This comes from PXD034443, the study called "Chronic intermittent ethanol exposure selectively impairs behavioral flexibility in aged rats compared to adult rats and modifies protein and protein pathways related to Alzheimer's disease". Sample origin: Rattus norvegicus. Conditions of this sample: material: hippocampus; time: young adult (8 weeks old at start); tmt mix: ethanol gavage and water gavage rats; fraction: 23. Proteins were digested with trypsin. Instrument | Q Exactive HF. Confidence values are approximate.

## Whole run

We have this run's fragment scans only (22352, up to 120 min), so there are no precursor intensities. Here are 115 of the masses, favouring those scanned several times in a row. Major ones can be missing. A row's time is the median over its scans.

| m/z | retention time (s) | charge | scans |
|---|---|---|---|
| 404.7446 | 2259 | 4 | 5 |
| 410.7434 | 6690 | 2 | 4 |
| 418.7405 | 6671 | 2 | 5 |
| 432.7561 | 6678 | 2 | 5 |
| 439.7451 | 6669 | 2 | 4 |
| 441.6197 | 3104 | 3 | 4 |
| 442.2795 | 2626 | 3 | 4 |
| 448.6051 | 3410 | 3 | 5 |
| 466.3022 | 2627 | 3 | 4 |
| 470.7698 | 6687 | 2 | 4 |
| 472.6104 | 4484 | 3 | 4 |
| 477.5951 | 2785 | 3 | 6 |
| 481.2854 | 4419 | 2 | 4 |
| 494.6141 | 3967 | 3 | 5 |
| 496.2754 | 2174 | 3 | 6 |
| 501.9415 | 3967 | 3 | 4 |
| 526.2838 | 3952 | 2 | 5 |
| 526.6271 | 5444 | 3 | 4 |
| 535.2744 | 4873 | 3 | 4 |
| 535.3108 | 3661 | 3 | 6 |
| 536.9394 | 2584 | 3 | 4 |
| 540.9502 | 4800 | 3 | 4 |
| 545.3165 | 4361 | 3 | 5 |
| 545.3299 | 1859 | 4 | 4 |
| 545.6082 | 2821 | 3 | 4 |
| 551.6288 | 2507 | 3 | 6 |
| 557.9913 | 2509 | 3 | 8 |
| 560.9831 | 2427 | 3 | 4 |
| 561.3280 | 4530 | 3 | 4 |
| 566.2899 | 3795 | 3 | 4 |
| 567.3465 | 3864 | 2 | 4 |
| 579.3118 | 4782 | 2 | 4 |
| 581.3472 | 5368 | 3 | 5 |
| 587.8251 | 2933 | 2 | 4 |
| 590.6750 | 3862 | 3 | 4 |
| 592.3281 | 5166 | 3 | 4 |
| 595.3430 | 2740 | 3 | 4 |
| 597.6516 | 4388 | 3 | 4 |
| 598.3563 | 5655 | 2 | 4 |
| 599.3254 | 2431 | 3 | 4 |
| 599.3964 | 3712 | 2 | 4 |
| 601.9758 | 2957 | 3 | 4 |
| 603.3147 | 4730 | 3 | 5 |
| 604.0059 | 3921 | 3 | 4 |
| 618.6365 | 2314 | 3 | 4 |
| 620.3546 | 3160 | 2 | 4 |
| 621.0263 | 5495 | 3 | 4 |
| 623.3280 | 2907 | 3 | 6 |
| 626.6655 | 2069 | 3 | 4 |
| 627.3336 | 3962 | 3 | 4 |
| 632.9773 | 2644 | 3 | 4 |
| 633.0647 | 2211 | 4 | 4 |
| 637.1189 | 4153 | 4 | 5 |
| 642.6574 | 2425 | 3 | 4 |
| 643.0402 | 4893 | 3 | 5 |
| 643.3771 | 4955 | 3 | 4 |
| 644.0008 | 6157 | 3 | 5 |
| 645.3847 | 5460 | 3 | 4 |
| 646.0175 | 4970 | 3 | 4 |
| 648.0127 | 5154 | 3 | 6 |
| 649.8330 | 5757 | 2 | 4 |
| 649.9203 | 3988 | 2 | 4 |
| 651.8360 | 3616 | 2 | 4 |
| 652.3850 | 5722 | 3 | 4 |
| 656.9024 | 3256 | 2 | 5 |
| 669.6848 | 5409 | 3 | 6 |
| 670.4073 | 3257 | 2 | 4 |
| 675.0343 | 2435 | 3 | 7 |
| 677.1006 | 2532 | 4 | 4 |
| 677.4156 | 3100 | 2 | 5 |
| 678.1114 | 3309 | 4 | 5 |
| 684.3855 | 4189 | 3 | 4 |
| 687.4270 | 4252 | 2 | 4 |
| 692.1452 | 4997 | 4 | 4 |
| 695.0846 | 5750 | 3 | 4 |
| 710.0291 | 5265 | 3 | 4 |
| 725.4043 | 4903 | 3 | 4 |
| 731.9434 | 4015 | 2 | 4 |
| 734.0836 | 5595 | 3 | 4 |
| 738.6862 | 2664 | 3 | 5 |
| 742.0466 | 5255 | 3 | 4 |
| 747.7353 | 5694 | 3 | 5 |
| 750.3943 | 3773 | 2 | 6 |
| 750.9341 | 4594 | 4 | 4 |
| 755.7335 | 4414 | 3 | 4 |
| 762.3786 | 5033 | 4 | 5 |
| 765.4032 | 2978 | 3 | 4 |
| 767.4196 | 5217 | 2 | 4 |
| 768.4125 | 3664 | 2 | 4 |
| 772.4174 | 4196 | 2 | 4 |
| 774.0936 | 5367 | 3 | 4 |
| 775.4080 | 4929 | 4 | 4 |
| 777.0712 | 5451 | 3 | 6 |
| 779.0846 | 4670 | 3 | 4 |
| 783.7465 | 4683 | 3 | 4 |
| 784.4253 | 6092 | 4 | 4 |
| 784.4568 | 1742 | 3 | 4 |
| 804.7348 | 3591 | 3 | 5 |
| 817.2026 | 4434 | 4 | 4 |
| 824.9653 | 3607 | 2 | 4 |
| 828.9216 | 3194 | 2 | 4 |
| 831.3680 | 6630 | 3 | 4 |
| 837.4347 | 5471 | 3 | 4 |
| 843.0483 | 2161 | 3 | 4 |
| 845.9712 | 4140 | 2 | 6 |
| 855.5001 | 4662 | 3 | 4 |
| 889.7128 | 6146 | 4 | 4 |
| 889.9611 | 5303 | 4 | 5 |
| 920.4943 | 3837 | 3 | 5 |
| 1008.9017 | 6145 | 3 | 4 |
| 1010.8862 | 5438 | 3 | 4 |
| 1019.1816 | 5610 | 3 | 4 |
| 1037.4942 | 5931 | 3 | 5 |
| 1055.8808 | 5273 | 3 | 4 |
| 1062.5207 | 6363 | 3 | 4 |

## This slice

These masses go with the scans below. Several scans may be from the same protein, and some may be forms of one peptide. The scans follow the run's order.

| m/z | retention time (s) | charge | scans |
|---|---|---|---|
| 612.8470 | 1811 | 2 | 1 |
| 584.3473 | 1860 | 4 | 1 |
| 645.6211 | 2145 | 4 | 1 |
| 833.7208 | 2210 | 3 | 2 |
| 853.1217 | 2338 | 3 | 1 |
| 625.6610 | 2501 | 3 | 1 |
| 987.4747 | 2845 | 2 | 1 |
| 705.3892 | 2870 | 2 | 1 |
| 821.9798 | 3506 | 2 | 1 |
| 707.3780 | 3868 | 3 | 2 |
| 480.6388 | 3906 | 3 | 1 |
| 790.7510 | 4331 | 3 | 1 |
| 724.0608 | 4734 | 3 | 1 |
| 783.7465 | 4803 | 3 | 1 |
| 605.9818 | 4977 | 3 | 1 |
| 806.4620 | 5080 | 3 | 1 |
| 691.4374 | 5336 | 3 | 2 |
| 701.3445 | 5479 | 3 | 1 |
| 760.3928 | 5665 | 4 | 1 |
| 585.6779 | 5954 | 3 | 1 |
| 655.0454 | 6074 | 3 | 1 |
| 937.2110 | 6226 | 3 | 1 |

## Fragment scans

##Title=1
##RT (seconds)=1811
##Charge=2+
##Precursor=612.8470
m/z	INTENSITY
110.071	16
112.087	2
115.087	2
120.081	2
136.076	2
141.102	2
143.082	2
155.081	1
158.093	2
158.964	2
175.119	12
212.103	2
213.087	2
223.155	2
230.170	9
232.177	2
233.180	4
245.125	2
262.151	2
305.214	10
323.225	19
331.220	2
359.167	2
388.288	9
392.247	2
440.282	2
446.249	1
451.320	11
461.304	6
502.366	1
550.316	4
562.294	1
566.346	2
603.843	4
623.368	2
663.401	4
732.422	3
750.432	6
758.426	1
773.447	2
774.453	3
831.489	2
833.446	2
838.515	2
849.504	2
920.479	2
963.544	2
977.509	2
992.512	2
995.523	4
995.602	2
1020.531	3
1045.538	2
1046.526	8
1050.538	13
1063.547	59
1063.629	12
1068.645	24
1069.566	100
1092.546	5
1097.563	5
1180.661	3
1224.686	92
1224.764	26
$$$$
Top hit: (tmtpro)-SGTISVNSR
Estimated probability: 90%
Protein: Neurexin-3 (Nrxn3, Q07310)
Annotation: 112.09 [Imm-R-NH3], 158.09 [y1-NH3], 175.12 [y1], 245.13 [y2-NH3], 262.15 [y2], 305.21 [whole tag], 359.17 [y3-NH3], 392.25 [b1], 550.32 [b3], 562.29 [y5], 603.84 [precursor-H2O 2+], 663.40 [b4], 732.42 [b5-H2O], 750.43 [b5], 831.49 [b6-H2O], 833.45 [y8], 849.50 [b6], 963.54 [b7], 1224.69 [precursor]

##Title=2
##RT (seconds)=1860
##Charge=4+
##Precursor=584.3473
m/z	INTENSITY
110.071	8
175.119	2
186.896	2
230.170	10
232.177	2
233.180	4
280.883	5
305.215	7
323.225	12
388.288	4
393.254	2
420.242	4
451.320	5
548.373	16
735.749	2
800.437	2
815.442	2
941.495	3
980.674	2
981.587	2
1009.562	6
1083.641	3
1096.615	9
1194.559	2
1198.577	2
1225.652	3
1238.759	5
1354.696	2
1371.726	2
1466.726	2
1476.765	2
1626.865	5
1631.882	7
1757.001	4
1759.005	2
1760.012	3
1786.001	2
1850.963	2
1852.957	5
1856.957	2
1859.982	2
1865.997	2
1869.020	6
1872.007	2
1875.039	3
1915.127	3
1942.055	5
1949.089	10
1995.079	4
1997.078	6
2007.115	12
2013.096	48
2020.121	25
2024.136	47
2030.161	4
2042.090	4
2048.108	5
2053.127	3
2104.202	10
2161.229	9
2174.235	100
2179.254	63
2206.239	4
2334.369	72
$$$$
Top hit: (tmtpro)-DK(tmtpro)EDEEK(tmtpro)PK(tmtpro)
Estimated probability: 90%
Protein: Heat shock protein HSP 90-beta (Hsp90ab1, P34058)
Annotation: 305.22 [whole tag], 420.24 [b1], 451.32 [y1], 548.37 [y2], 980.67 [y3], 981.59 [b3], 1096.62 [b4], 1225.65 [b5], 1238.76 [y5], 1354.70 [b6], 1915.13 [y8], 2334.37 [precursor]

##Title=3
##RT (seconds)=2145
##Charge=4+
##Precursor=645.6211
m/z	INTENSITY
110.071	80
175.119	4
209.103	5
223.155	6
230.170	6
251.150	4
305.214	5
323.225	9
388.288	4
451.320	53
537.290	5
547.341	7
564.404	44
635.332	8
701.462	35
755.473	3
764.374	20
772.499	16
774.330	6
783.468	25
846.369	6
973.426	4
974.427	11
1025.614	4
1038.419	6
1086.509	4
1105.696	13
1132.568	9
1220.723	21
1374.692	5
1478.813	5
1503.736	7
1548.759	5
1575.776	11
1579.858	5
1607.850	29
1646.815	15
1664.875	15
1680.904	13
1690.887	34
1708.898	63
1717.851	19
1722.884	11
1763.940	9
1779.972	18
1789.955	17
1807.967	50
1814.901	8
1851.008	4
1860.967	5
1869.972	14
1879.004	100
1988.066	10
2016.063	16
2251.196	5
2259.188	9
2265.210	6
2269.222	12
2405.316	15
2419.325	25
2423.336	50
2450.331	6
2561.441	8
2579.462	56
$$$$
Top hit: (tmtpro)-RK(tmtpro)PDDEEETVAHIK(tmtpro)
Estimated probability: 99%
Protein: RNA-binding protein 34 (Rbm34, Q5M9F1)
Annotation: 110.07 [Imm-H], 209.10 [int(AH)], 223.16 [int(HI-CO)], 251.15 [int(HI)], 305.21 [whole tag], 451.32 [y1], 564.40 [y2], 701.46 [y3], 755.47 [y4-NH3], 772.50 [y4], 1105.70 [b4], 1220.72 [b5], 1478.81 [b7], 1579.86 [a8], 1607.85 [b8], 1680.90 [a9], 1690.89 [b9-H2O], 1708.90 [b9], 1779.97 [a10], 1789.96 [b10-H2O], 1807.97 [b10], 1851.01 [a11], 1879.00 [b11], 1988.07 [a12], 2016.06 [b12], 2579.46 [precursor]

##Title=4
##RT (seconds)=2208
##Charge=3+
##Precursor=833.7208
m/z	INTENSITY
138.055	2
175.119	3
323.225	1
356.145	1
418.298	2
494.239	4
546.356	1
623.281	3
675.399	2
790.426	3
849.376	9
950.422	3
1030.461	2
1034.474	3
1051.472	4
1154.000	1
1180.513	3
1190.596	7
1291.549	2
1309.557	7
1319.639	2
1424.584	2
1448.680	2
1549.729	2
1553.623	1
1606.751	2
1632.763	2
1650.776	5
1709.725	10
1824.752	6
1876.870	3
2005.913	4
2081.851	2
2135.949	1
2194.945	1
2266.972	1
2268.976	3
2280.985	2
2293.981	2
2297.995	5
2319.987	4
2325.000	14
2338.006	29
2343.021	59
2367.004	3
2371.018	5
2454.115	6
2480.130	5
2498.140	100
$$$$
Top hit: (tmtpro)-LQEDREDEETTPEEMSTR
Estimated probability: 99%
Protein: Sestrin 3 (Sesn3, A0ABK0LZQ4)
Annotation: 175.12 [y1], 356.15 [int(PEE)], 418.30 [b1], 494.24 [y4], 546.36 [b2], 623.28 [y5], 675.40 [b3], 790.43 [b4], 849.38 [y7], 950.42 [y8], 1051.47 [y9], 1180.51 [y10], 1190.60 [b7], 1291.55 [y11-H2O], 1309.56 [y11], 1319.64 [b8], 1424.58 [y12], 1448.68 [b9], 1549.73 [b10], 1553.62 [y13], 1632.76 [b11-H2O], 1650.78 [b11], 1709.73 [y14], 1824.75 [y15], 1876.87 [b13], 2005.91 [b14], 2081.85 [y17]

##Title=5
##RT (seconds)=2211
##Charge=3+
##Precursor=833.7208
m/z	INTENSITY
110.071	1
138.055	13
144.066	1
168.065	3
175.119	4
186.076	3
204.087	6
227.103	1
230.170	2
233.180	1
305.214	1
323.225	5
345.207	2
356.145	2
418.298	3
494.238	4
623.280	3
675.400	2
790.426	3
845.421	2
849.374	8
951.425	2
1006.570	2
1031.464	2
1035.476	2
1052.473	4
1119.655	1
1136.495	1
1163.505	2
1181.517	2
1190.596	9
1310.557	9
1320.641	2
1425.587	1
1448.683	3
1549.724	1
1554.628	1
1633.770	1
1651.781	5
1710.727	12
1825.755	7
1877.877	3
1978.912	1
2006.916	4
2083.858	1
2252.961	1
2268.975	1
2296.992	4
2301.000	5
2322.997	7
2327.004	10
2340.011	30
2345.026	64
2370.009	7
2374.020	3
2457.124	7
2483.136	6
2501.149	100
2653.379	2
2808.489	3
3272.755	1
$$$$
Same precursor as scan 4 and at about the same time. Shared peaks include that scan's b4, b7, b9, b10, y1, y4, y5 and y7.
Top hit: (tmtpro)-LQEDREDEETTPEEMSTR
Estimated probability: 90%
Protein: Sestrin 3 (Sesn3, A0ABK0LZQ4)
Annotation: 175.12 [y1], 305.21 [whole tag], 418.30 [b1], 494.24 [y4], 623.28 [y5], 675.40 [b3], 790.43 [b4], 849.37 [y7], 1190.60 [b7], 1448.68 [b9], 1549.72 [b10]

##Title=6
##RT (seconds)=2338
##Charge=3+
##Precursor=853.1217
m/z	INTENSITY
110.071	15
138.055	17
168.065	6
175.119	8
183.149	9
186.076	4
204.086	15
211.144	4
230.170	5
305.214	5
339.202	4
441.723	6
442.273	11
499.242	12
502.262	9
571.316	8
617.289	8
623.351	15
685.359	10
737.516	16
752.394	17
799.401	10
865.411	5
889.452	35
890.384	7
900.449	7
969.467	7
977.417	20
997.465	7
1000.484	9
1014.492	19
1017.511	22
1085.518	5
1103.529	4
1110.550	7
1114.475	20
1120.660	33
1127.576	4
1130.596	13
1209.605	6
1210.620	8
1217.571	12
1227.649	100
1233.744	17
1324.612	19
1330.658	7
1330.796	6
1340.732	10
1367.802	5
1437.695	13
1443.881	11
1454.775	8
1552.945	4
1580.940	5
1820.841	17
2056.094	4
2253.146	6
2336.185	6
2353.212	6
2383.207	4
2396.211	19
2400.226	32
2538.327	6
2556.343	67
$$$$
Top hit: (tmtpro)-K(tmtpro)PGGGDLPLHSASDDETPR
Estimated probability: 99%
Protein: BTB/POZ domain-containing protein 8 (Btbd8, D4A0X3)
Annotation: 110.07 [Imm-H], 175.12 [y1], 305.21 [whole tag], 502.26 [y4], 617.29 [y5], 737.52 [b1], 890.38 [y8], 977.42 [y9], 1114.48 [y10], 1120.66 [b6], 1233.74 [b7], 1324.61 [y12], 1330.80 [b8], 1437.70 [y13], 1443.88 [b9], 1552.95 [a10], 1580.94 [b10], 1820.84 [y18], 2056.09 [b15]

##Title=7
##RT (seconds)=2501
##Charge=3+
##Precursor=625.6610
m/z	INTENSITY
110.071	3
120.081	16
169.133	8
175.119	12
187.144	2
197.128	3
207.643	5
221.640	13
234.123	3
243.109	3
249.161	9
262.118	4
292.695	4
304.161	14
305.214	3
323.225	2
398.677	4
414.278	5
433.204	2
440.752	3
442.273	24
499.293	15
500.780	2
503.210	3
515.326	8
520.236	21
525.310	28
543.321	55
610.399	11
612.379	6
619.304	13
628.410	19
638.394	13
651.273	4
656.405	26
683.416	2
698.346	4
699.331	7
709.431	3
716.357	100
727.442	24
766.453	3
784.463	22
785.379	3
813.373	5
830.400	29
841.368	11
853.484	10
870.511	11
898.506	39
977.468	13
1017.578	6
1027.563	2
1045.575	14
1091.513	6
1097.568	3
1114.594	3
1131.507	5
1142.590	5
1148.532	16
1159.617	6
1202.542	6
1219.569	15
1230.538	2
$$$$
Top hit: (tmtpro)-HTLAGNFNPVSEER
Estimated probability: 99%
Protein: Cation-dependent mannose-6-phosphate receptor (M6pr, Q6AY20)
Annotation: 110.07 [Imm-H], 120.08 [Imm-F], 169.13 [int(PV-CO)], 175.12 [y1], 197.13 [int(PV)], 221.64 [b1 2+], 234.12 [int(NF-CO)], 243.11 [int(AGN)], 262.12 [int(NF)], 304.16 [y2], 305.21 [whole tag], 414.28 [a1], 433.20 [y3], 440.75 [b6-H2O 2+], 442.27 [b1], 503.21 [y4-NH3], 515.33 [a2], 520.24 [y4], 525.31 [b2-H2O], 543.32 [b2], 619.30 [y5], 628.41 [a3], 638.39 [b3-H2O], 656.41 [b3], 698.35 [y6-H2O], 699.33 [y6-NH3], 709.43 [b4-H2O], 716.36 [y6], 727.44 [b4], 766.45 [b5-H2O], 784.46 [b5], 813.37 [y7-NH3], 830.40 [y7], 870.51 [a6], 898.51 [b6], 977.47 [y8], 1017.58 [a7], 1027.56 [b7-H2O], 1045.58 [b7], 1091.51 [y9], 1131.51 [y10-NH3], 1142.59 [b8-NH3], 1148.53 [y10], 1159.62 [b8], 1202.54 [y11-NH3], 1219.57 [y11]

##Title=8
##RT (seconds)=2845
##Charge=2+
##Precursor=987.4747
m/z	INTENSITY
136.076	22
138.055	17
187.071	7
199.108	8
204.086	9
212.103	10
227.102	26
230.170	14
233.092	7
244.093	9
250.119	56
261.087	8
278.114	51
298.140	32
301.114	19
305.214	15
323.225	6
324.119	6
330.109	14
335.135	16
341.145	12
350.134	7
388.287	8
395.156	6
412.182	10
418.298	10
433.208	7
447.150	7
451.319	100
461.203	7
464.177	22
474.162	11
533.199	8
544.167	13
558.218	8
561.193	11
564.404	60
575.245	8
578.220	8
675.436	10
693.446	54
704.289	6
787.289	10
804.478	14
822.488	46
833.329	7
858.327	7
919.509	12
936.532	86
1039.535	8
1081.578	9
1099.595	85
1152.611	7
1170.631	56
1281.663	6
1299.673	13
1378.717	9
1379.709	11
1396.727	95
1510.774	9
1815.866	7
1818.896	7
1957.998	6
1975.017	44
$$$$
Top hit: NYGENPEAYNEELK(tmtpro)
Estimated probability: 99%
Protein: Tyrosine-protein phosphatase non-receptor type 23 (Ptpn23, F1M951)
Annotation: 136.08 [Imm-Y], 187.07 [int(GE)], 199.11 [int(PE-CO)], 212.10 [int(NP)], 227.10 [int(PE)], 244.09 [int(EN)], 250.12 [a2], 261.09 [b2-NH3], 278.11 [b2], 298.14 [int(PEA)], 301.11 [int(GEN)], 305.21 [whole tag], 335.14 [b3], 341.15 [int(ENP)], 350.13 [int(YGE)], 412.18 [int(NPEA)], 447.15 [b4-NH3], 451.32 [y1], 461.20 [int(PEAY)], 464.18 [b4], 561.19 [b5-NH3], 564.40 [y2], 575.25 [int(PEAYN)], 578.22 [b5], 675.44 [y3-H2O], 693.45 [y3], 704.29 [int(PEAYNE)], 787.29 [b7-NH3], 804.48 [y4-H2O], 822.49 [y4], 858.33 [b8-NH3], 919.51 [y5-NH3], 936.53 [y5], 1081.58 [y6-H2O], 1099.60 [y6], 1152.61 [y7-H2O], 1170.63 [y7], 1281.66 [y8-H2O], 1299.67 [y8], 1378.72 [y9-H2O], 1379.71 [y9-NH3], 1396.73 [y9], 1510.77 [y10]

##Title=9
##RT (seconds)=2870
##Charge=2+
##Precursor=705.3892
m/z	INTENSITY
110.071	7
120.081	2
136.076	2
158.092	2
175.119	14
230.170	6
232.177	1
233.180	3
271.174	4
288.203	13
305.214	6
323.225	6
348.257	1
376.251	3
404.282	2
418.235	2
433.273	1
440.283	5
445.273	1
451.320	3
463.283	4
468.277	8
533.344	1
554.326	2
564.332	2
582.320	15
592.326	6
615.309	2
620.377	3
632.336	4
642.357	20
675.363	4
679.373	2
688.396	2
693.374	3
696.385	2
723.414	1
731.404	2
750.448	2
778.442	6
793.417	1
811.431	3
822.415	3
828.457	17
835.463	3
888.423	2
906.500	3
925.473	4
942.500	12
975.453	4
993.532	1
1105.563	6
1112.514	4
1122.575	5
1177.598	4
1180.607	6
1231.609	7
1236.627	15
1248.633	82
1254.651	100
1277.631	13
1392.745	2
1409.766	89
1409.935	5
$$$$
Top hit: (tmtpro)-YNPVGASELR
Estimated probability: 99%
Protein: AMP deaminase 3 (Ampd3, O09178) (or a close relative)
Annotation: 136.08 [Imm-Y], 158.09 [y1-NH3], 175.12 [y1], 271.17 [y2-NH3], 288.20 [y2], 305.21 [whole tag], 440.28 [a1], 468.28 [b1], 554.33 [a2], 582.32 [b2], 615.31 [y6-NH3], 632.34 [y6], 679.37 [b3], 696.39 [precursor-H2O 2+], 731.40 [y7], 750.45 [a4], 778.44 [b4], 811.43 [y8-NH3], 828.46 [y8], 835.46 [b5], 906.50 [b6], 925.47 [y9-NH3], 942.50 [y9], 993.53 [b7], 1122.58 [b8], 1409.77 [precursor]

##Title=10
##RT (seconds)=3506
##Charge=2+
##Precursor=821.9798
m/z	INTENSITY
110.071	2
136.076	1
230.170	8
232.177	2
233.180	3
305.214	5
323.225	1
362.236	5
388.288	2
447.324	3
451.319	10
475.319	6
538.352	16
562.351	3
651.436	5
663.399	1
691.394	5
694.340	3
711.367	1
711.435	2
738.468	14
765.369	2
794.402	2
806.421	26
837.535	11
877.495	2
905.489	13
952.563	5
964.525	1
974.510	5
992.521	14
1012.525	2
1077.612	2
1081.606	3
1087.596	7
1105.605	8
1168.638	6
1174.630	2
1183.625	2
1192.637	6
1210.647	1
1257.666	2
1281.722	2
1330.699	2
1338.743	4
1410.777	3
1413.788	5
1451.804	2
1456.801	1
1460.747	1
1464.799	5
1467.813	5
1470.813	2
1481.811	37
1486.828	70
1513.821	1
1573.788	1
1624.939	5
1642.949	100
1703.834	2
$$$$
Top hit: (tmtpro)-GLSEDVSISK(tmtpro)
Estimated probability: 99%
Protein: 116 kDa U5 small nuclear ribonucleoprotein component (Eftud2, F1LM66)
Annotation: 305.21 [whole tag], 362.24 [b1], 447.32 [a2], 451.32 [y1], 475.32 [b2], 538.35 [y2], 562.35 [b3], 651.44 [y3], 663.40 [a4], 691.39 [b4], 738.47 [y4], 806.42 [b5], 837.54 [y5], 877.50 [a6], 905.49 [b6], 952.56 [y6], 964.53 [a7], 974.51 [b7-H2O], 992.52 [b7], 1077.61 [a8], 1081.61 [y7], 1087.60 [b8-H2O], 1105.61 [b8], 1168.64 [y8], 1174.63 [b9-H2O], 1192.64 [b9], 1281.72 [y9], 1642.95 [precursor]

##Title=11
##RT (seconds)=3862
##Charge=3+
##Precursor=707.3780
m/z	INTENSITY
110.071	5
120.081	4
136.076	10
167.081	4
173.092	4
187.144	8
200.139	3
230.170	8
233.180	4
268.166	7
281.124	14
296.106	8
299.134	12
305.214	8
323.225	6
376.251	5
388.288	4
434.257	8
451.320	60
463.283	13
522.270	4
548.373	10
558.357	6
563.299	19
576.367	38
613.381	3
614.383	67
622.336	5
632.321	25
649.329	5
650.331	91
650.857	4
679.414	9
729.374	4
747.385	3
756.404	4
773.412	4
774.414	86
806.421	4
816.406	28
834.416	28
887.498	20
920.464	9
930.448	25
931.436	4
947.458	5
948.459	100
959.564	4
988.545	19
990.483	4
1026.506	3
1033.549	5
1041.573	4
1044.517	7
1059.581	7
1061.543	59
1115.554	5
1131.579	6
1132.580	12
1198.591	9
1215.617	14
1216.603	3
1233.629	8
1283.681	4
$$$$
Top hit: (tmtpro)-EESPSNLATLC(cam)YK(tmtpro)
Estimated probability: 99%
Protein: HID1 domain containing (Hid1, D4A0C3)
Annotation: 136.08 [Imm-Y], 173.09 [int(AT)], 281.12 [int(PSN-H2O)], 299.13 [int(PSN)], 305.21 [whole tag], 434.26 [b1], 451.32 [y1], 563.30 [b2], 614.38 [y2], 622.34 [a3], 632.32 [b3-H2O], 650.33 [b3], 729.37 [b4-H2O], 747.39 [b4], 756.40 [y3-H2O], 774.41 [y3], 806.42 [a5], 816.41 [b5-H2O], 834.42 [b5], 887.50 [y4], 920.46 [a6], 930.45 [b6-H2O], 931.44 [b6-NH3], 948.46 [b6], 988.55 [y5], 1033.55 [a7], 1041.57 [y6-H2O], 1044.52 [b7-NH3], 1059.58 [y6], 1061.54 [b7], 1115.55 [b8-NH3], 1132.58 [b8], 1215.62 [b9-H2O], 1216.60 [b9-NH3], 1233.63 [b9]

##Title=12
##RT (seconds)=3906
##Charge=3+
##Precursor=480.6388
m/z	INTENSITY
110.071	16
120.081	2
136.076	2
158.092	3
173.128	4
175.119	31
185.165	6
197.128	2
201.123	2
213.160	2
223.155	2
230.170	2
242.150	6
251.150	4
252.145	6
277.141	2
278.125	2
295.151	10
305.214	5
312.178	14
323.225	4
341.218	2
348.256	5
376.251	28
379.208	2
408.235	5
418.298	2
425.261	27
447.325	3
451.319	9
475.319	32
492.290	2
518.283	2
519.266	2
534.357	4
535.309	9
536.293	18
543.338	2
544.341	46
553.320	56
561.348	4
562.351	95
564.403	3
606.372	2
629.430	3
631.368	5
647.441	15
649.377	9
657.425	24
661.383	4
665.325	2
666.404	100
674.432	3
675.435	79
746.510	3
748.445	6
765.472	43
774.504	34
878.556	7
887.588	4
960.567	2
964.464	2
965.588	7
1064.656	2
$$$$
Top hit: (tmtpro)-AVSLVLQLHR
Estimated probability: 99%
Protein: Acyl-CoA-binding domain-containing protein 6 (Acbd6, Q5RJK8)
Annotation: 110.07 [Imm-H], 158.09 [y1-NH3], 173.13 [int(SL-CO)], 175.12 [y1], 185.17 [int(LV-CO)], 201.12 [int(SL)], 213.16 [int(LV)], 223.16 [int(LH-CO)], 242.15 [int(LQ)], 251.15 [int(LH)], 295.15 [y2-NH3], 305.21 [whole tag], 312.18 [y2], 341.22 [int(VLQ)], 348.26 [a1], 376.25 [b1], 379.21 [int(QLH)], 408.24 [y3-NH3], 425.26 [y3], 447.33 [a2], 475.32 [b2], 492.29 [int(LQLH)], 534.36 [a3], 535.31 [y4-H2O], 536.29 [y4-NH3], 544.34 [b3-H2O], 553.32 [y4], 562.35 [b3], 647.44 [a4], 649.38 [y5-NH3], 657.43 [b4-H2O], 666.40 [y5], 675.44 [b4], 746.51 [a5], 748.45 [y6-NH3], 765.47 [y6], 774.50 [b5], 878.56 [y7], 887.59 [b6], 965.59 [y8], 1064.66 [y9]

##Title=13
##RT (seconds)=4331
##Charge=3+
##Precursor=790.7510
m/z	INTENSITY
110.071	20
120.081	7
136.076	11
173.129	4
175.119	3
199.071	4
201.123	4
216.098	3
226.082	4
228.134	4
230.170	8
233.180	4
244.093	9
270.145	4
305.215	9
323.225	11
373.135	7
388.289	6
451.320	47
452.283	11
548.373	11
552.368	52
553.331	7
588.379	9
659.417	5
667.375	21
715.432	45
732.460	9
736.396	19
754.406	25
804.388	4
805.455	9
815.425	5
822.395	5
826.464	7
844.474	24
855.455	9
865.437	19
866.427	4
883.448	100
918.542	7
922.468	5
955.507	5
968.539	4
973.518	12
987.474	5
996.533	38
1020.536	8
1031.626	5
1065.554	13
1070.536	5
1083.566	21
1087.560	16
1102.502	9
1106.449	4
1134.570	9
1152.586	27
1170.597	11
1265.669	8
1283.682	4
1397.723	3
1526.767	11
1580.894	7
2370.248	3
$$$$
Top hit: (tmtpro)-FTNSELSSLNEEYTK(tmtpro)
Estimated probability: 99%
Protein: DNA mismatch repair protein Msh2 (Msh2, P54275)
Annotation: 120.08 [Imm-F], 136.08 [Imm-Y], 173.13 [int(LS-CO)], 201.12 [int(LS)], 216.10 [int(TN)], 226.08 [int(NE-H2O)], 228.13 [int(LN)], 244.09 [int(NE)], 305.22 [whole tag], 373.14 [int(NEE)], 451.32 [y1], 452.28 [b1], 552.37 [y2], 553.33 [b2], 667.38 [b3], 715.43 [y3], 736.40 [b4-H2O], 754.41 [b4], 826.46 [y4-H2O], 844.47 [y4], 855.46 [a5], 865.44 [b5-H2O], 866.43 [b5-NH3], 883.45 [b5], 955.51 [y5-H2O], 968.54 [a6], 973.52 [y5], 996.53 [b6], 1065.55 [b7-H2O], 1070.54 [y6-NH3], 1083.57 [b7], 1087.56 [y6], 1152.59 [b8-H2O], 1170.60 [b8], 1265.67 [b9-H2O], 1283.68 [b9], 1397.72 [b10], 1526.77 [b11], 2370.25 [precursor]

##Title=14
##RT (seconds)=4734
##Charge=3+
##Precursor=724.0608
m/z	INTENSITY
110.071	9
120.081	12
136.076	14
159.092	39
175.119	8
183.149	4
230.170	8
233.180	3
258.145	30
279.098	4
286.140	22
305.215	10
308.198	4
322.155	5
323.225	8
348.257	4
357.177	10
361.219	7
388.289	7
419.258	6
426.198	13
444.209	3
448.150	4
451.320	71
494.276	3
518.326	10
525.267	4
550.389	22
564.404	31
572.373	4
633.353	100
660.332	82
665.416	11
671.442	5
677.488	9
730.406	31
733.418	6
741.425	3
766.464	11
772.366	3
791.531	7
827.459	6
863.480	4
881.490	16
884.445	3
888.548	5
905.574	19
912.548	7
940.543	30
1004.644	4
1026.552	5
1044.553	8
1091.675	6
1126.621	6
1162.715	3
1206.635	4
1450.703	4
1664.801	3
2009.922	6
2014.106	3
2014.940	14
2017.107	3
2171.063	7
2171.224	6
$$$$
Top hit: (tmtpro)-NVDPPIWYDTDVK(tmtpro)
Estimated probability: 99%
Protein: HID1 domain containing (Hid1, D4A0C3)
Annotation: 136.08 [Imm-Y], 159.09 [Imm-W], 279.10 [int(YD)], 305.22 [whole tag], 308.20 [int(PPI)], 419.26 [b1], 451.32 [y1], 494.28 [int(PPIW)], 518.33 [b2], 550.39 [y2], 633.35 [b3], 665.42 [y3], 730.41 [b4], 766.46 [y4], 772.37 [int(PPIWYD)], 827.46 [b5], 863.48 [y5-H2O], 881.49 [y5], 912.55 [a6], 940.54 [b6], 1026.55 [y6-H2O], 1044.55 [y6], 1126.62 [b7]

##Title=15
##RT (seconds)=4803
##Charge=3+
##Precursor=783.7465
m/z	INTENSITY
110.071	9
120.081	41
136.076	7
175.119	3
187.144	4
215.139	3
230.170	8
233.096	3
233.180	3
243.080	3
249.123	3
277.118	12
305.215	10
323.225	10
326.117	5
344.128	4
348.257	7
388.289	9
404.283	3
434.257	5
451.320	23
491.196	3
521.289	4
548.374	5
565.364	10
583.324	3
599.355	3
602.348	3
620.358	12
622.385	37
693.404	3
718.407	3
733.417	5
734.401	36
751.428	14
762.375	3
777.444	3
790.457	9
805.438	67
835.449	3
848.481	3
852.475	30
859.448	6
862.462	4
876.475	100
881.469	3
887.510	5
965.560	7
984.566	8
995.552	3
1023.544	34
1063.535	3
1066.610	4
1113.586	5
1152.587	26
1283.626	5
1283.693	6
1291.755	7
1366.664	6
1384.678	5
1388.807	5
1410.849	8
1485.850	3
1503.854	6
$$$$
Top hit: (tmtpro)-ESVNAAFEMTLTEGNK(tmtpro)
Estimated probability: 99%
Protein: Enoyl-CoA hydratase, mitochondrial (Echs1, P14604)
Annotation: 120.08 [Imm-F], 187.14 [int(TL-CO)], 215.14 [int(TL)], 233.10 [int(MT)], 249.12 [int(FE-CO)], 277.12 [int(FE)], 305.22 [whole tag], 434.26 [b1], 451.32 [y1], 521.29 [b2], 565.36 [y2], 602.35 [b3-H2O], 620.36 [b3], 622.39 [y3], 733.42 [y4-H2O], 734.40 [b4], 751.43 [y4], 777.44 [a5], 805.44 [b5], 835.45 [y5-NH3], 848.48 [a6], 852.48 [y5], 859.45 [b6-NH3], 876.48 [b6], 965.56 [y6], 995.55 [a7], 1023.54 [b7], 1066.61 [y7], 1152.59 [b8], 1283.63 [b9], 1366.66 [b10-H2O], 1384.68 [b10]

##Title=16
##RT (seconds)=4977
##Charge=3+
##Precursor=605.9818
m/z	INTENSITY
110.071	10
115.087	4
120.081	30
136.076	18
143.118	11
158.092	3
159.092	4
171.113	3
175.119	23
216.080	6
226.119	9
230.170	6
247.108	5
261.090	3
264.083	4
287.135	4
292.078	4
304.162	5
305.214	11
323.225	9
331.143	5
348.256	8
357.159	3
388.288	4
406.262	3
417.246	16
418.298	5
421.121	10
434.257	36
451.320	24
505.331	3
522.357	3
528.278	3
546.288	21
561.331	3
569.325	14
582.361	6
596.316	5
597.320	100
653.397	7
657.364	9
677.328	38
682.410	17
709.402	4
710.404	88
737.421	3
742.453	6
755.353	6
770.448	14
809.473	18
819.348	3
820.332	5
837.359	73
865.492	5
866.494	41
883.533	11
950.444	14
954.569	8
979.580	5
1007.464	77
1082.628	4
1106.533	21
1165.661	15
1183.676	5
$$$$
Top hit: (tmtpro)-EYIVGLC(cam)MEIER
Estimated probability: 99%
Protein: Coatomer subunit alpha (Copa, G3V6T1)
Annotation: 136.08 [Imm-Y], 143.12 [int(GL-CO)], 158.09 [y1-NH3], 171.11 [int(GL)], 175.12 [y1], 261.09 [int(ME)], 264.08 [int(C(cam)M-CO)], 287.14 [y2-NH3], 292.08 [int(C(cam)M)], 304.16 [y2], 305.21 [whole tag], 331.14 [int(GLC(cam))], 406.26 [a1], 417.25 [y3], 421.12 [int(C(cam)ME)], 434.26 [b1], 528.28 [y4-H2O], 546.29 [y4], 569.33 [a2], 597.32 [b2], 677.33 [y5], 682.41 [a3], 710.40 [b3], 809.47 [b4], 819.35 [y6-H2O], 820.33 [y6-NH3], 837.36 [y6], 866.49 [b5], 950.44 [y7], 979.58 [b6], 1007.46 [y8], 1106.53 [y9]

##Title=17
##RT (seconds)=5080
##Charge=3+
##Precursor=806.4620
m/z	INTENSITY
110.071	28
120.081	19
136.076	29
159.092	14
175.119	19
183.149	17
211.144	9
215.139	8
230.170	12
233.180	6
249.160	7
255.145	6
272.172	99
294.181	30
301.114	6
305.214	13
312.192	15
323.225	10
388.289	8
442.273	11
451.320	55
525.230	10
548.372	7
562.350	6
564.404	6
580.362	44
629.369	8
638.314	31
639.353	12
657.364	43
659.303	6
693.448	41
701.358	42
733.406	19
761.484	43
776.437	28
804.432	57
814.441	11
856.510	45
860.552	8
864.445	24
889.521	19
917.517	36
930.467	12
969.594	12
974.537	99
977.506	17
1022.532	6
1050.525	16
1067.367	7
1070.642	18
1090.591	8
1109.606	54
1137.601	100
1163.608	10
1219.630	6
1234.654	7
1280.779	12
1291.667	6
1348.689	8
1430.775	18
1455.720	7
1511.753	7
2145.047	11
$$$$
Top hit: (tmtpro)-HSQFIGYPITLYLEK(tmtpro)
Estimated probability: 99%
Protein: Heat shock protein HSP 90-beta (Hsp90ab1, P34058)
Annotation: 110.07 [Imm-H], 120.08 [Imm-F], 136.08 [Imm-Y], 183.15 [int(PI-CO)], 211.14 [int(PI)], 215.14 [int(IT)], 294.18 [int(PIT-H2O)], 305.21 [whole tag], 312.19 [int(PIT)], 442.27 [b1], 451.32 [y1], 562.35 [y2-H2O], 580.36 [y2], 629.37 [a3], 639.35 [b3-H2O], 657.36 [b3], 693.45 [y3], 776.44 [a4], 804.43 [b4], 856.51 [y4], 889.52 [a5], 917.52 [b5], 969.59 [y5], 974.54 [b6], 1070.64 [y6], 1109.61 [a7], 1137.60 [b7], 1234.65 [b8], 1280.78 [y8], 1430.78 [b10-H2O]

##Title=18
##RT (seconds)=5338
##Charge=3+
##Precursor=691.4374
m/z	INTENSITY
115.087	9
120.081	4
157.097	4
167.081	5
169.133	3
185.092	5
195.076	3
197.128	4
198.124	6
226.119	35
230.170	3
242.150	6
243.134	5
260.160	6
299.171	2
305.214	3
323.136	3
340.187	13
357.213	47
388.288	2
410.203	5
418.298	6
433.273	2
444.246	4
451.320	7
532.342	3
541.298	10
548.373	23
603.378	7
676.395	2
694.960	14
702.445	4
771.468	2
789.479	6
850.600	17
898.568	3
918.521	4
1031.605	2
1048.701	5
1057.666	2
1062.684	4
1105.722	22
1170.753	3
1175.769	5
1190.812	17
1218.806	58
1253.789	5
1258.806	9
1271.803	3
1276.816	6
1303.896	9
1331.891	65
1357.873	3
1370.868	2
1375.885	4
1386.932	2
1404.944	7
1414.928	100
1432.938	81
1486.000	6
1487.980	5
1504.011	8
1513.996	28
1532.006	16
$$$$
Top hit: (tmtpro)-IK(tmtpro)PTGLLTVPSPQI
Estimated probability: 99%
Protein: TBC1 domain containing kinase (Tbck, A0ABK0M685)
Annotation: 157.10 [int(PS-CO)], 167.08 [int(PS-H2O)], 169.13 [int(VP-CO)], 185.09 [int(PS)], 197.13 [int(VP)], 198.12 [int(PQ-CO)], 226.12 [int(PQ)], 242.15 [y2-H2O], 243.13 [y2-NH3], 260.16 [y2], 305.21 [whole tag], 340.19 [y3-NH3], 357.21 [y3], 410.20 [int(PSPQ)], 418.30 [b1], 444.25 [y4], 541.30 [y5], 850.60 [b2], 898.57 [b12-NH3 2+], 1048.70 [b4], 1105.72 [b5], 1190.81 [a6], 1218.81 [b6], 1303.90 [a7], 1331.89 [b7], 1404.94 [a8], 1414.93 [b8-H2O], 1432.94 [b8], 1504.01 [a9], 1514.00 [b9-H2O], 1532.01 [b9]

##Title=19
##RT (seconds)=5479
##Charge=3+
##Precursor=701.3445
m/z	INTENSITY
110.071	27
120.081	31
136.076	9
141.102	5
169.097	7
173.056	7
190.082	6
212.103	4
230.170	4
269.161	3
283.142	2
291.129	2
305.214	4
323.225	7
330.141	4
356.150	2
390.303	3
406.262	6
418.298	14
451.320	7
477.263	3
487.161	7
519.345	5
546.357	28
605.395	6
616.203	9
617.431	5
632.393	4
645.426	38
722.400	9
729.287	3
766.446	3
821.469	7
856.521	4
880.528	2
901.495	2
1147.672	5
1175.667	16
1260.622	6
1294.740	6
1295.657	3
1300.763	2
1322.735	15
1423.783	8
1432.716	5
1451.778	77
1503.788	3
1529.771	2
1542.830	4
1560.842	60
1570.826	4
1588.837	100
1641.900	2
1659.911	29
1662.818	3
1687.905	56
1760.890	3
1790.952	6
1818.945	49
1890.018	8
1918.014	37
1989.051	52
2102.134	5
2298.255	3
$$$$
Top hit: (tmtpro)-IQVPNC(cam)DEIFYAGTGN
Estimated probability: 90%
Protein: Coatomer subunit alpha (Copa, G3V6T1)
Annotation: 120.08 [Imm-F], 136.08 [Imm-Y], 173.06 [y2-NH3], 190.08 [y2], 291.13 [y3], 305.21 [whole tag], 330.14 [y4-H2O], 390.30 [a1], 418.30 [b1], 546.36 [b2], 617.43 [a3], 645.43 [b3], 856.52 [b5], 1260.62 [b8]

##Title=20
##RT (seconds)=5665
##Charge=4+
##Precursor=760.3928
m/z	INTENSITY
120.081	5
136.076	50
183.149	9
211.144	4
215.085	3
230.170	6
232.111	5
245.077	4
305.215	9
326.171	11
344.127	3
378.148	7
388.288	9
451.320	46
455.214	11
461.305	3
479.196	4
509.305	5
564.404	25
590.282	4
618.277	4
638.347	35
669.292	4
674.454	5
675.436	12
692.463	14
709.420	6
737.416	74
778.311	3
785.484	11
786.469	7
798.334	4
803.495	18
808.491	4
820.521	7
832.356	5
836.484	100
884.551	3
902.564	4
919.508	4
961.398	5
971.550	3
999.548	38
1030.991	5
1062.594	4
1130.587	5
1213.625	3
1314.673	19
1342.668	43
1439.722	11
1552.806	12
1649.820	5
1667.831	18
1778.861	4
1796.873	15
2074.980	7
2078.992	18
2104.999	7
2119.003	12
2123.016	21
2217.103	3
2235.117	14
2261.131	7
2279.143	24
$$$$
Top hit: (tmtpro)-GFEVVYMT(-h2o)EPIDEYC(cam)VQQLK(tmtpro)
Estimated probability: 70%
Other candidates: (tmtpro)-GFEVVYMTE(-h2o)PIDEYC(cam)VQQLK(tmtpro) [15%]
The fragments leave the site open.
Protein: Heat shock protein HSP 90-beta (Hsp90ab1, P34058)
Annotation (top candidate): 120.08 [Imm-F], 136.08 [Imm-Y], 183.15 [int(PI-CO)], 211.14 [int(PI)], 215.09 [int(MT(-h2o))], 245.08 [int(DE)], 305.22 [whole tag], 326.17 [int(PID)], 344.13 [int(MT(-h2o)E)], 378.15 [int(YMT(-h2o))], 451.32 [y1], 455.21 [int(EPID)], 509.31 [b2], 564.40 [y2], 618.28 [int(PIDEY)], 638.35 [b3], 674.45 [y3-H2O], 675.44 [y3-NH3], 692.46 [y3], 709.42 [a4], 737.42 [b4], 778.31 [int(PIDEYC(cam))], 803.50 [y4-NH3], 808.49 [a5], 820.52 [y4], 836.48 [b5], 902.56 [y5-NH3], 971.55 [a6], 999.55 [b6], 1062.59 [y6-NH3], 1130.59 [b7], 1213.63 [b8], 1314.67 [a9], 1342.67 [b9], 1439.72 [b10], 1552.81 [b11], 1649.82 [b12-H2O], 1667.83 [b12], 1778.86 [b13-H2O], 1796.87 [b13]

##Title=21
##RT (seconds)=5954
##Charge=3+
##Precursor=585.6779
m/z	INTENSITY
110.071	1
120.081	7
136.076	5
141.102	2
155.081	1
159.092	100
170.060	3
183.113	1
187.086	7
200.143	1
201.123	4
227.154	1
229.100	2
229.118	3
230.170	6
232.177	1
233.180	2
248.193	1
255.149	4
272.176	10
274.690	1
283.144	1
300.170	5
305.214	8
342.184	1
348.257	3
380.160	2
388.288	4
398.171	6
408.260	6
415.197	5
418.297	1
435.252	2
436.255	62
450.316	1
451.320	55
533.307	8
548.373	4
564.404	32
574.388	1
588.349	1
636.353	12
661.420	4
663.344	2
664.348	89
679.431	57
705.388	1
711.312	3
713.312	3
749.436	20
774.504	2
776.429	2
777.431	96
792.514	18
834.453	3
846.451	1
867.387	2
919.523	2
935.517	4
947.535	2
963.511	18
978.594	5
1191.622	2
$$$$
Top hit: (tmtpro)-MPMIWLDLK(tmtpro)
Estimated probability: 99%
Protein: Tyrosine-protein phosphatase non-receptor type 23 (Ptpn23, F1M951)
Annotation: 159.09 [Imm-W], 201.12 [int(LD-CO)], 229.10 [int(PM)], 229.12 [int(LD)], 272.18 [int(IW-CO)], 300.17 [int(IW)], 305.21 [whole tag], 342.18 [int(PMI)], 408.26 [a1], 415.20 [int(WLD)], 436.26 [b1], 451.32 [y1], 533.31 [b2], 564.40 [y2], 636.35 [a3], 661.42 [y3-H2O], 664.35 [b3], 679.43 [y3], 749.44 [a4], 774.50 [y4-H2O], 777.43 [b4], 792.51 [y4], 935.52 [a5], 963.51 [b5], 978.59 [y5], 1191.62 [b7]

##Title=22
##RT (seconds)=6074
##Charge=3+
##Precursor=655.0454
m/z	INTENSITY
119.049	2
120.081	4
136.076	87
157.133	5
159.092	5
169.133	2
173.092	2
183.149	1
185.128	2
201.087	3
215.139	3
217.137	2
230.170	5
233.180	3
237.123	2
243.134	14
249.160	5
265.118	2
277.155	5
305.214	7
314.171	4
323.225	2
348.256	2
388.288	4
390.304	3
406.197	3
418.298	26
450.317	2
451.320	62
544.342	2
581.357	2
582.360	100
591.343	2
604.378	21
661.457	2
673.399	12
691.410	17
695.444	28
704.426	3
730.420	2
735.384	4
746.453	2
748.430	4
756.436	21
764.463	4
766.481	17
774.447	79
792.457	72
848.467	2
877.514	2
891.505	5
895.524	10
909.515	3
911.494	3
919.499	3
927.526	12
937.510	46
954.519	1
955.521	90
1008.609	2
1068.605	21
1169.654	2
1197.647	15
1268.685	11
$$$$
Top hit: (tmtpro)-IWSTYLEAIMK(tmtpro)
Estimated probability: 99%
Protein: WASH complex subunit 5 (Washc5, A0A8I6AFP0)
Annotation: 136.08 [Imm-Y], 157.13 [int(AI-CO)], 159.09 [Imm-W], 173.09 [int(EA-CO)], 185.13 [int(AI)], 201.09 [int(EA)], 215.14 [int(LE-CO)], 237.12 [int(TY-CO)], 243.13 [int(LE)], 249.16 [int(YL-CO)], 265.12 [int(TY)], 277.16 [int(YL)], 305.21 [whole tag], 314.17 [int(LEA)], 390.30 [a1], 406.20 [int(YLE)], 418.30 [b1], 451.32 [y1], 582.36 [y2], 604.38 [b2], 673.40 [b3-H2O], 691.41 [b3], 695.44 [y3], 764.46 [a4], 766.48 [y4], 774.45 [b4-H2O], 792.46 [b4], 877.51 [y5-H2O], 895.52 [y5], 927.53 [a5], 937.51 [b5-H2O], 955.52 [b5], 1008.61 [y6], 1068.61 [b6], 1169.65 [a7], 1197.65 [b7], 1268.69 [b8]

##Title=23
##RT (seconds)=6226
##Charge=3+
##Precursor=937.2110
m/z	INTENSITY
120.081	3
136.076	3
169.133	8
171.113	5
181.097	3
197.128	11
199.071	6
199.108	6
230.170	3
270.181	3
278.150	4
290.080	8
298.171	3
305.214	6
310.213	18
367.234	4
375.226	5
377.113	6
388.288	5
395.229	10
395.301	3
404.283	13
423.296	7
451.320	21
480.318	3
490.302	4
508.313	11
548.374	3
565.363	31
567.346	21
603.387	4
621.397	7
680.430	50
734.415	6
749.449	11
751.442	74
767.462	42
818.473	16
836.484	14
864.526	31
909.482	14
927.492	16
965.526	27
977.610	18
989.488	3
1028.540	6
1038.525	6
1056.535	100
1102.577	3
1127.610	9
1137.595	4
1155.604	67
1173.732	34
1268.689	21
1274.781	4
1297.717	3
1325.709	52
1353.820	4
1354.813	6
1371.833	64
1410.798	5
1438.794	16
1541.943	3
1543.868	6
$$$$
Top hit: (tmtpro)-VYLSC(cam)EVIGIPTPVLIWNK(tmtpro)
Estimated probability: 99%
Protein: Insulin-like growth factor binding protein 7 (Igfbp7, F1M9B2)
Annotation: 136.08 [Imm-Y], 169.13 [int(PV-CO)], 171.11 [int(IG)], 181.10 [int(PT-H2O)], 197.13 [int(PV)], 199.11 [int(PT)], 270.18 [int(VIG)], 290.08 [int(C(cam)E)], 305.21 [whole tag], 310.21 [int(PVL)], 377.11 [int(SC(cam)E)], 395.23 [int(PTPV)], 404.28 [b1], 423.30 [int(PVLI)], 451.32 [y1], 508.31 [int(PTPVL)], 565.36 [y2], 567.35 [b2], 621.40 [int(PTPVLI)], 680.43 [b3], 734.42 [y3-NH3], 749.45 [b4-H2O], 751.44 [y3], 767.46 [b4], 864.53 [y4], 909.48 [b5-H2O], 927.49 [b5], 977.61 [y5], 1028.54 [a6], 1038.53 [b6-H2O], 1056.54 [b6], 1127.61 [a7], 1137.60 [b7-H2O], 1155.60 [b7], 1173.73 [y7], 1268.69 [b8], 1274.78 [y8], 1297.72 [a9], 1325.71 [b9], 1353.82 [y9-H2O], 1354.81 [y9-NH3], 1371.83 [y9], 1410.80 [a10], 1438.79 [b10], 1541.94 [y11]

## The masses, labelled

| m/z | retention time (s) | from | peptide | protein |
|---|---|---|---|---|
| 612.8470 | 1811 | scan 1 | (tmtpro)-SGTISVNSR | Nrxn3 |
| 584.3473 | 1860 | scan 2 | (tmtpro)-DK(tmtpro)EDEEK(tmtpro)PK(tmtpro) | Hsp90ab1 |
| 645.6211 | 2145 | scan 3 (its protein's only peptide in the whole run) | (tmtpro)-RK(tmtpro)PDDEEETVAHIK(tmtpro) | Rbm34 (rests on one peptide) |
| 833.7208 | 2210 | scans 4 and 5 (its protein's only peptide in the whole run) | (tmtpro)-LQEDREDEETTPEEMSTR | Sesn3 (rests on one peptide) |
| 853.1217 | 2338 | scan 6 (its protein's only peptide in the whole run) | (tmtpro)-K(tmtpro)PGGGDLPLHSASDDETPR | Btbd8 (rests on one peptide) |
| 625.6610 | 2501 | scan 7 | (tmtpro)-HTLAGNFNPVSEER | M6pr |
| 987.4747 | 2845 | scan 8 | NYGENPEAYNEELK(tmtpro) | Ptpn23 |
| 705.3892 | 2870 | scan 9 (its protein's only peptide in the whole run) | (tmtpro)-YNPVGASELR | Ampd3 (or a close relative) (rests on one peptide) |
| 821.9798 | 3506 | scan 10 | (tmtpro)-GLSEDVSISK(tmtpro) | Eftud2 |
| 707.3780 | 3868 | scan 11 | (tmtpro)-EESPSNLATLC(cam)YK(tmtpro) | Hid1 |
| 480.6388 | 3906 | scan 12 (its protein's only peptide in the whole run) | (tmtpro)-AVSLVLQLHR | Acbd6 (rests on one peptide) |
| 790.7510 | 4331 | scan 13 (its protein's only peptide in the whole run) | (tmtpro)-FTNSELSSLNEEYTK(tmtpro) | Msh2 (rests on one peptide) |
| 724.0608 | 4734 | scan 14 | (tmtpro)-NVDPPIWYDTDVK(tmtpro) | Hid1 |
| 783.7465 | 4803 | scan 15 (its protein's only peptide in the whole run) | (tmtpro)-ESVNAAFEMTLTEGNK(tmtpro) | Echs1 (rests on one peptide) |
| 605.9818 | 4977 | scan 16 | (tmtpro)-EYIVGLC(cam)MEIER | Copa |
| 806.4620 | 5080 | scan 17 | (tmtpro)-HSQFIGYPITLYLEK(tmtpro) | Hsp90ab1 |
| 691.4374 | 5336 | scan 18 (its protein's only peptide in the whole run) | (tmtpro)-IK(tmtpro)PTGLLTVPSPQI | Tbck (rests on one peptide) |
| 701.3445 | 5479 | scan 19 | (tmtpro)-IQVPNC(cam)DEIFYAGTGN | Copa |
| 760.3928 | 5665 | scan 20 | (tmtpro)-GFEVVYMT(-h2o)EPIDEYC(cam)VQQLK(tmtpro) (site uncertain) | Hsp90ab1 |
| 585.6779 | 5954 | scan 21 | (tmtpro)-MPMIWLDLK(tmtpro) | Ptpn23 |
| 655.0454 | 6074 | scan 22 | (tmtpro)-IWSTYLEAIMK(tmtpro) | Washc5 |
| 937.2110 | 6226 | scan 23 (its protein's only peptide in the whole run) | (tmtpro)-VYLSC(cam)EVIGIPTPVLIWNK(tmtpro) | Igfbp7 (rests on one peptide) |

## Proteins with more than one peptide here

- Scans 2, 17 and 20: 3 peptides of Heat shock protein HSP 90-beta (Hsp90ab1, P34058). These scans cover residues 205-219, 241-249 and 507-526 of its 724 residues.
- Scans 8 and 21: 2 peptides of Tyrosine-protein phosphatase non-receptor type 23 (Ptpn23, F1M951). These scans cover residues 7-15 and 33-46 of its 1666 residues.
- Scans 11 and 14: 2 peptides of HID1 domain containing (Hid1, D4A0C3). These scans cover residues 60-72 and 769-781 of its 788 residues.
- Scans 16 and 19: 2 peptides of Coatomer subunit alpha (Copa, G3V6T1). These scans cover residues 451-466 and 1062-1073 of its 1227 residues.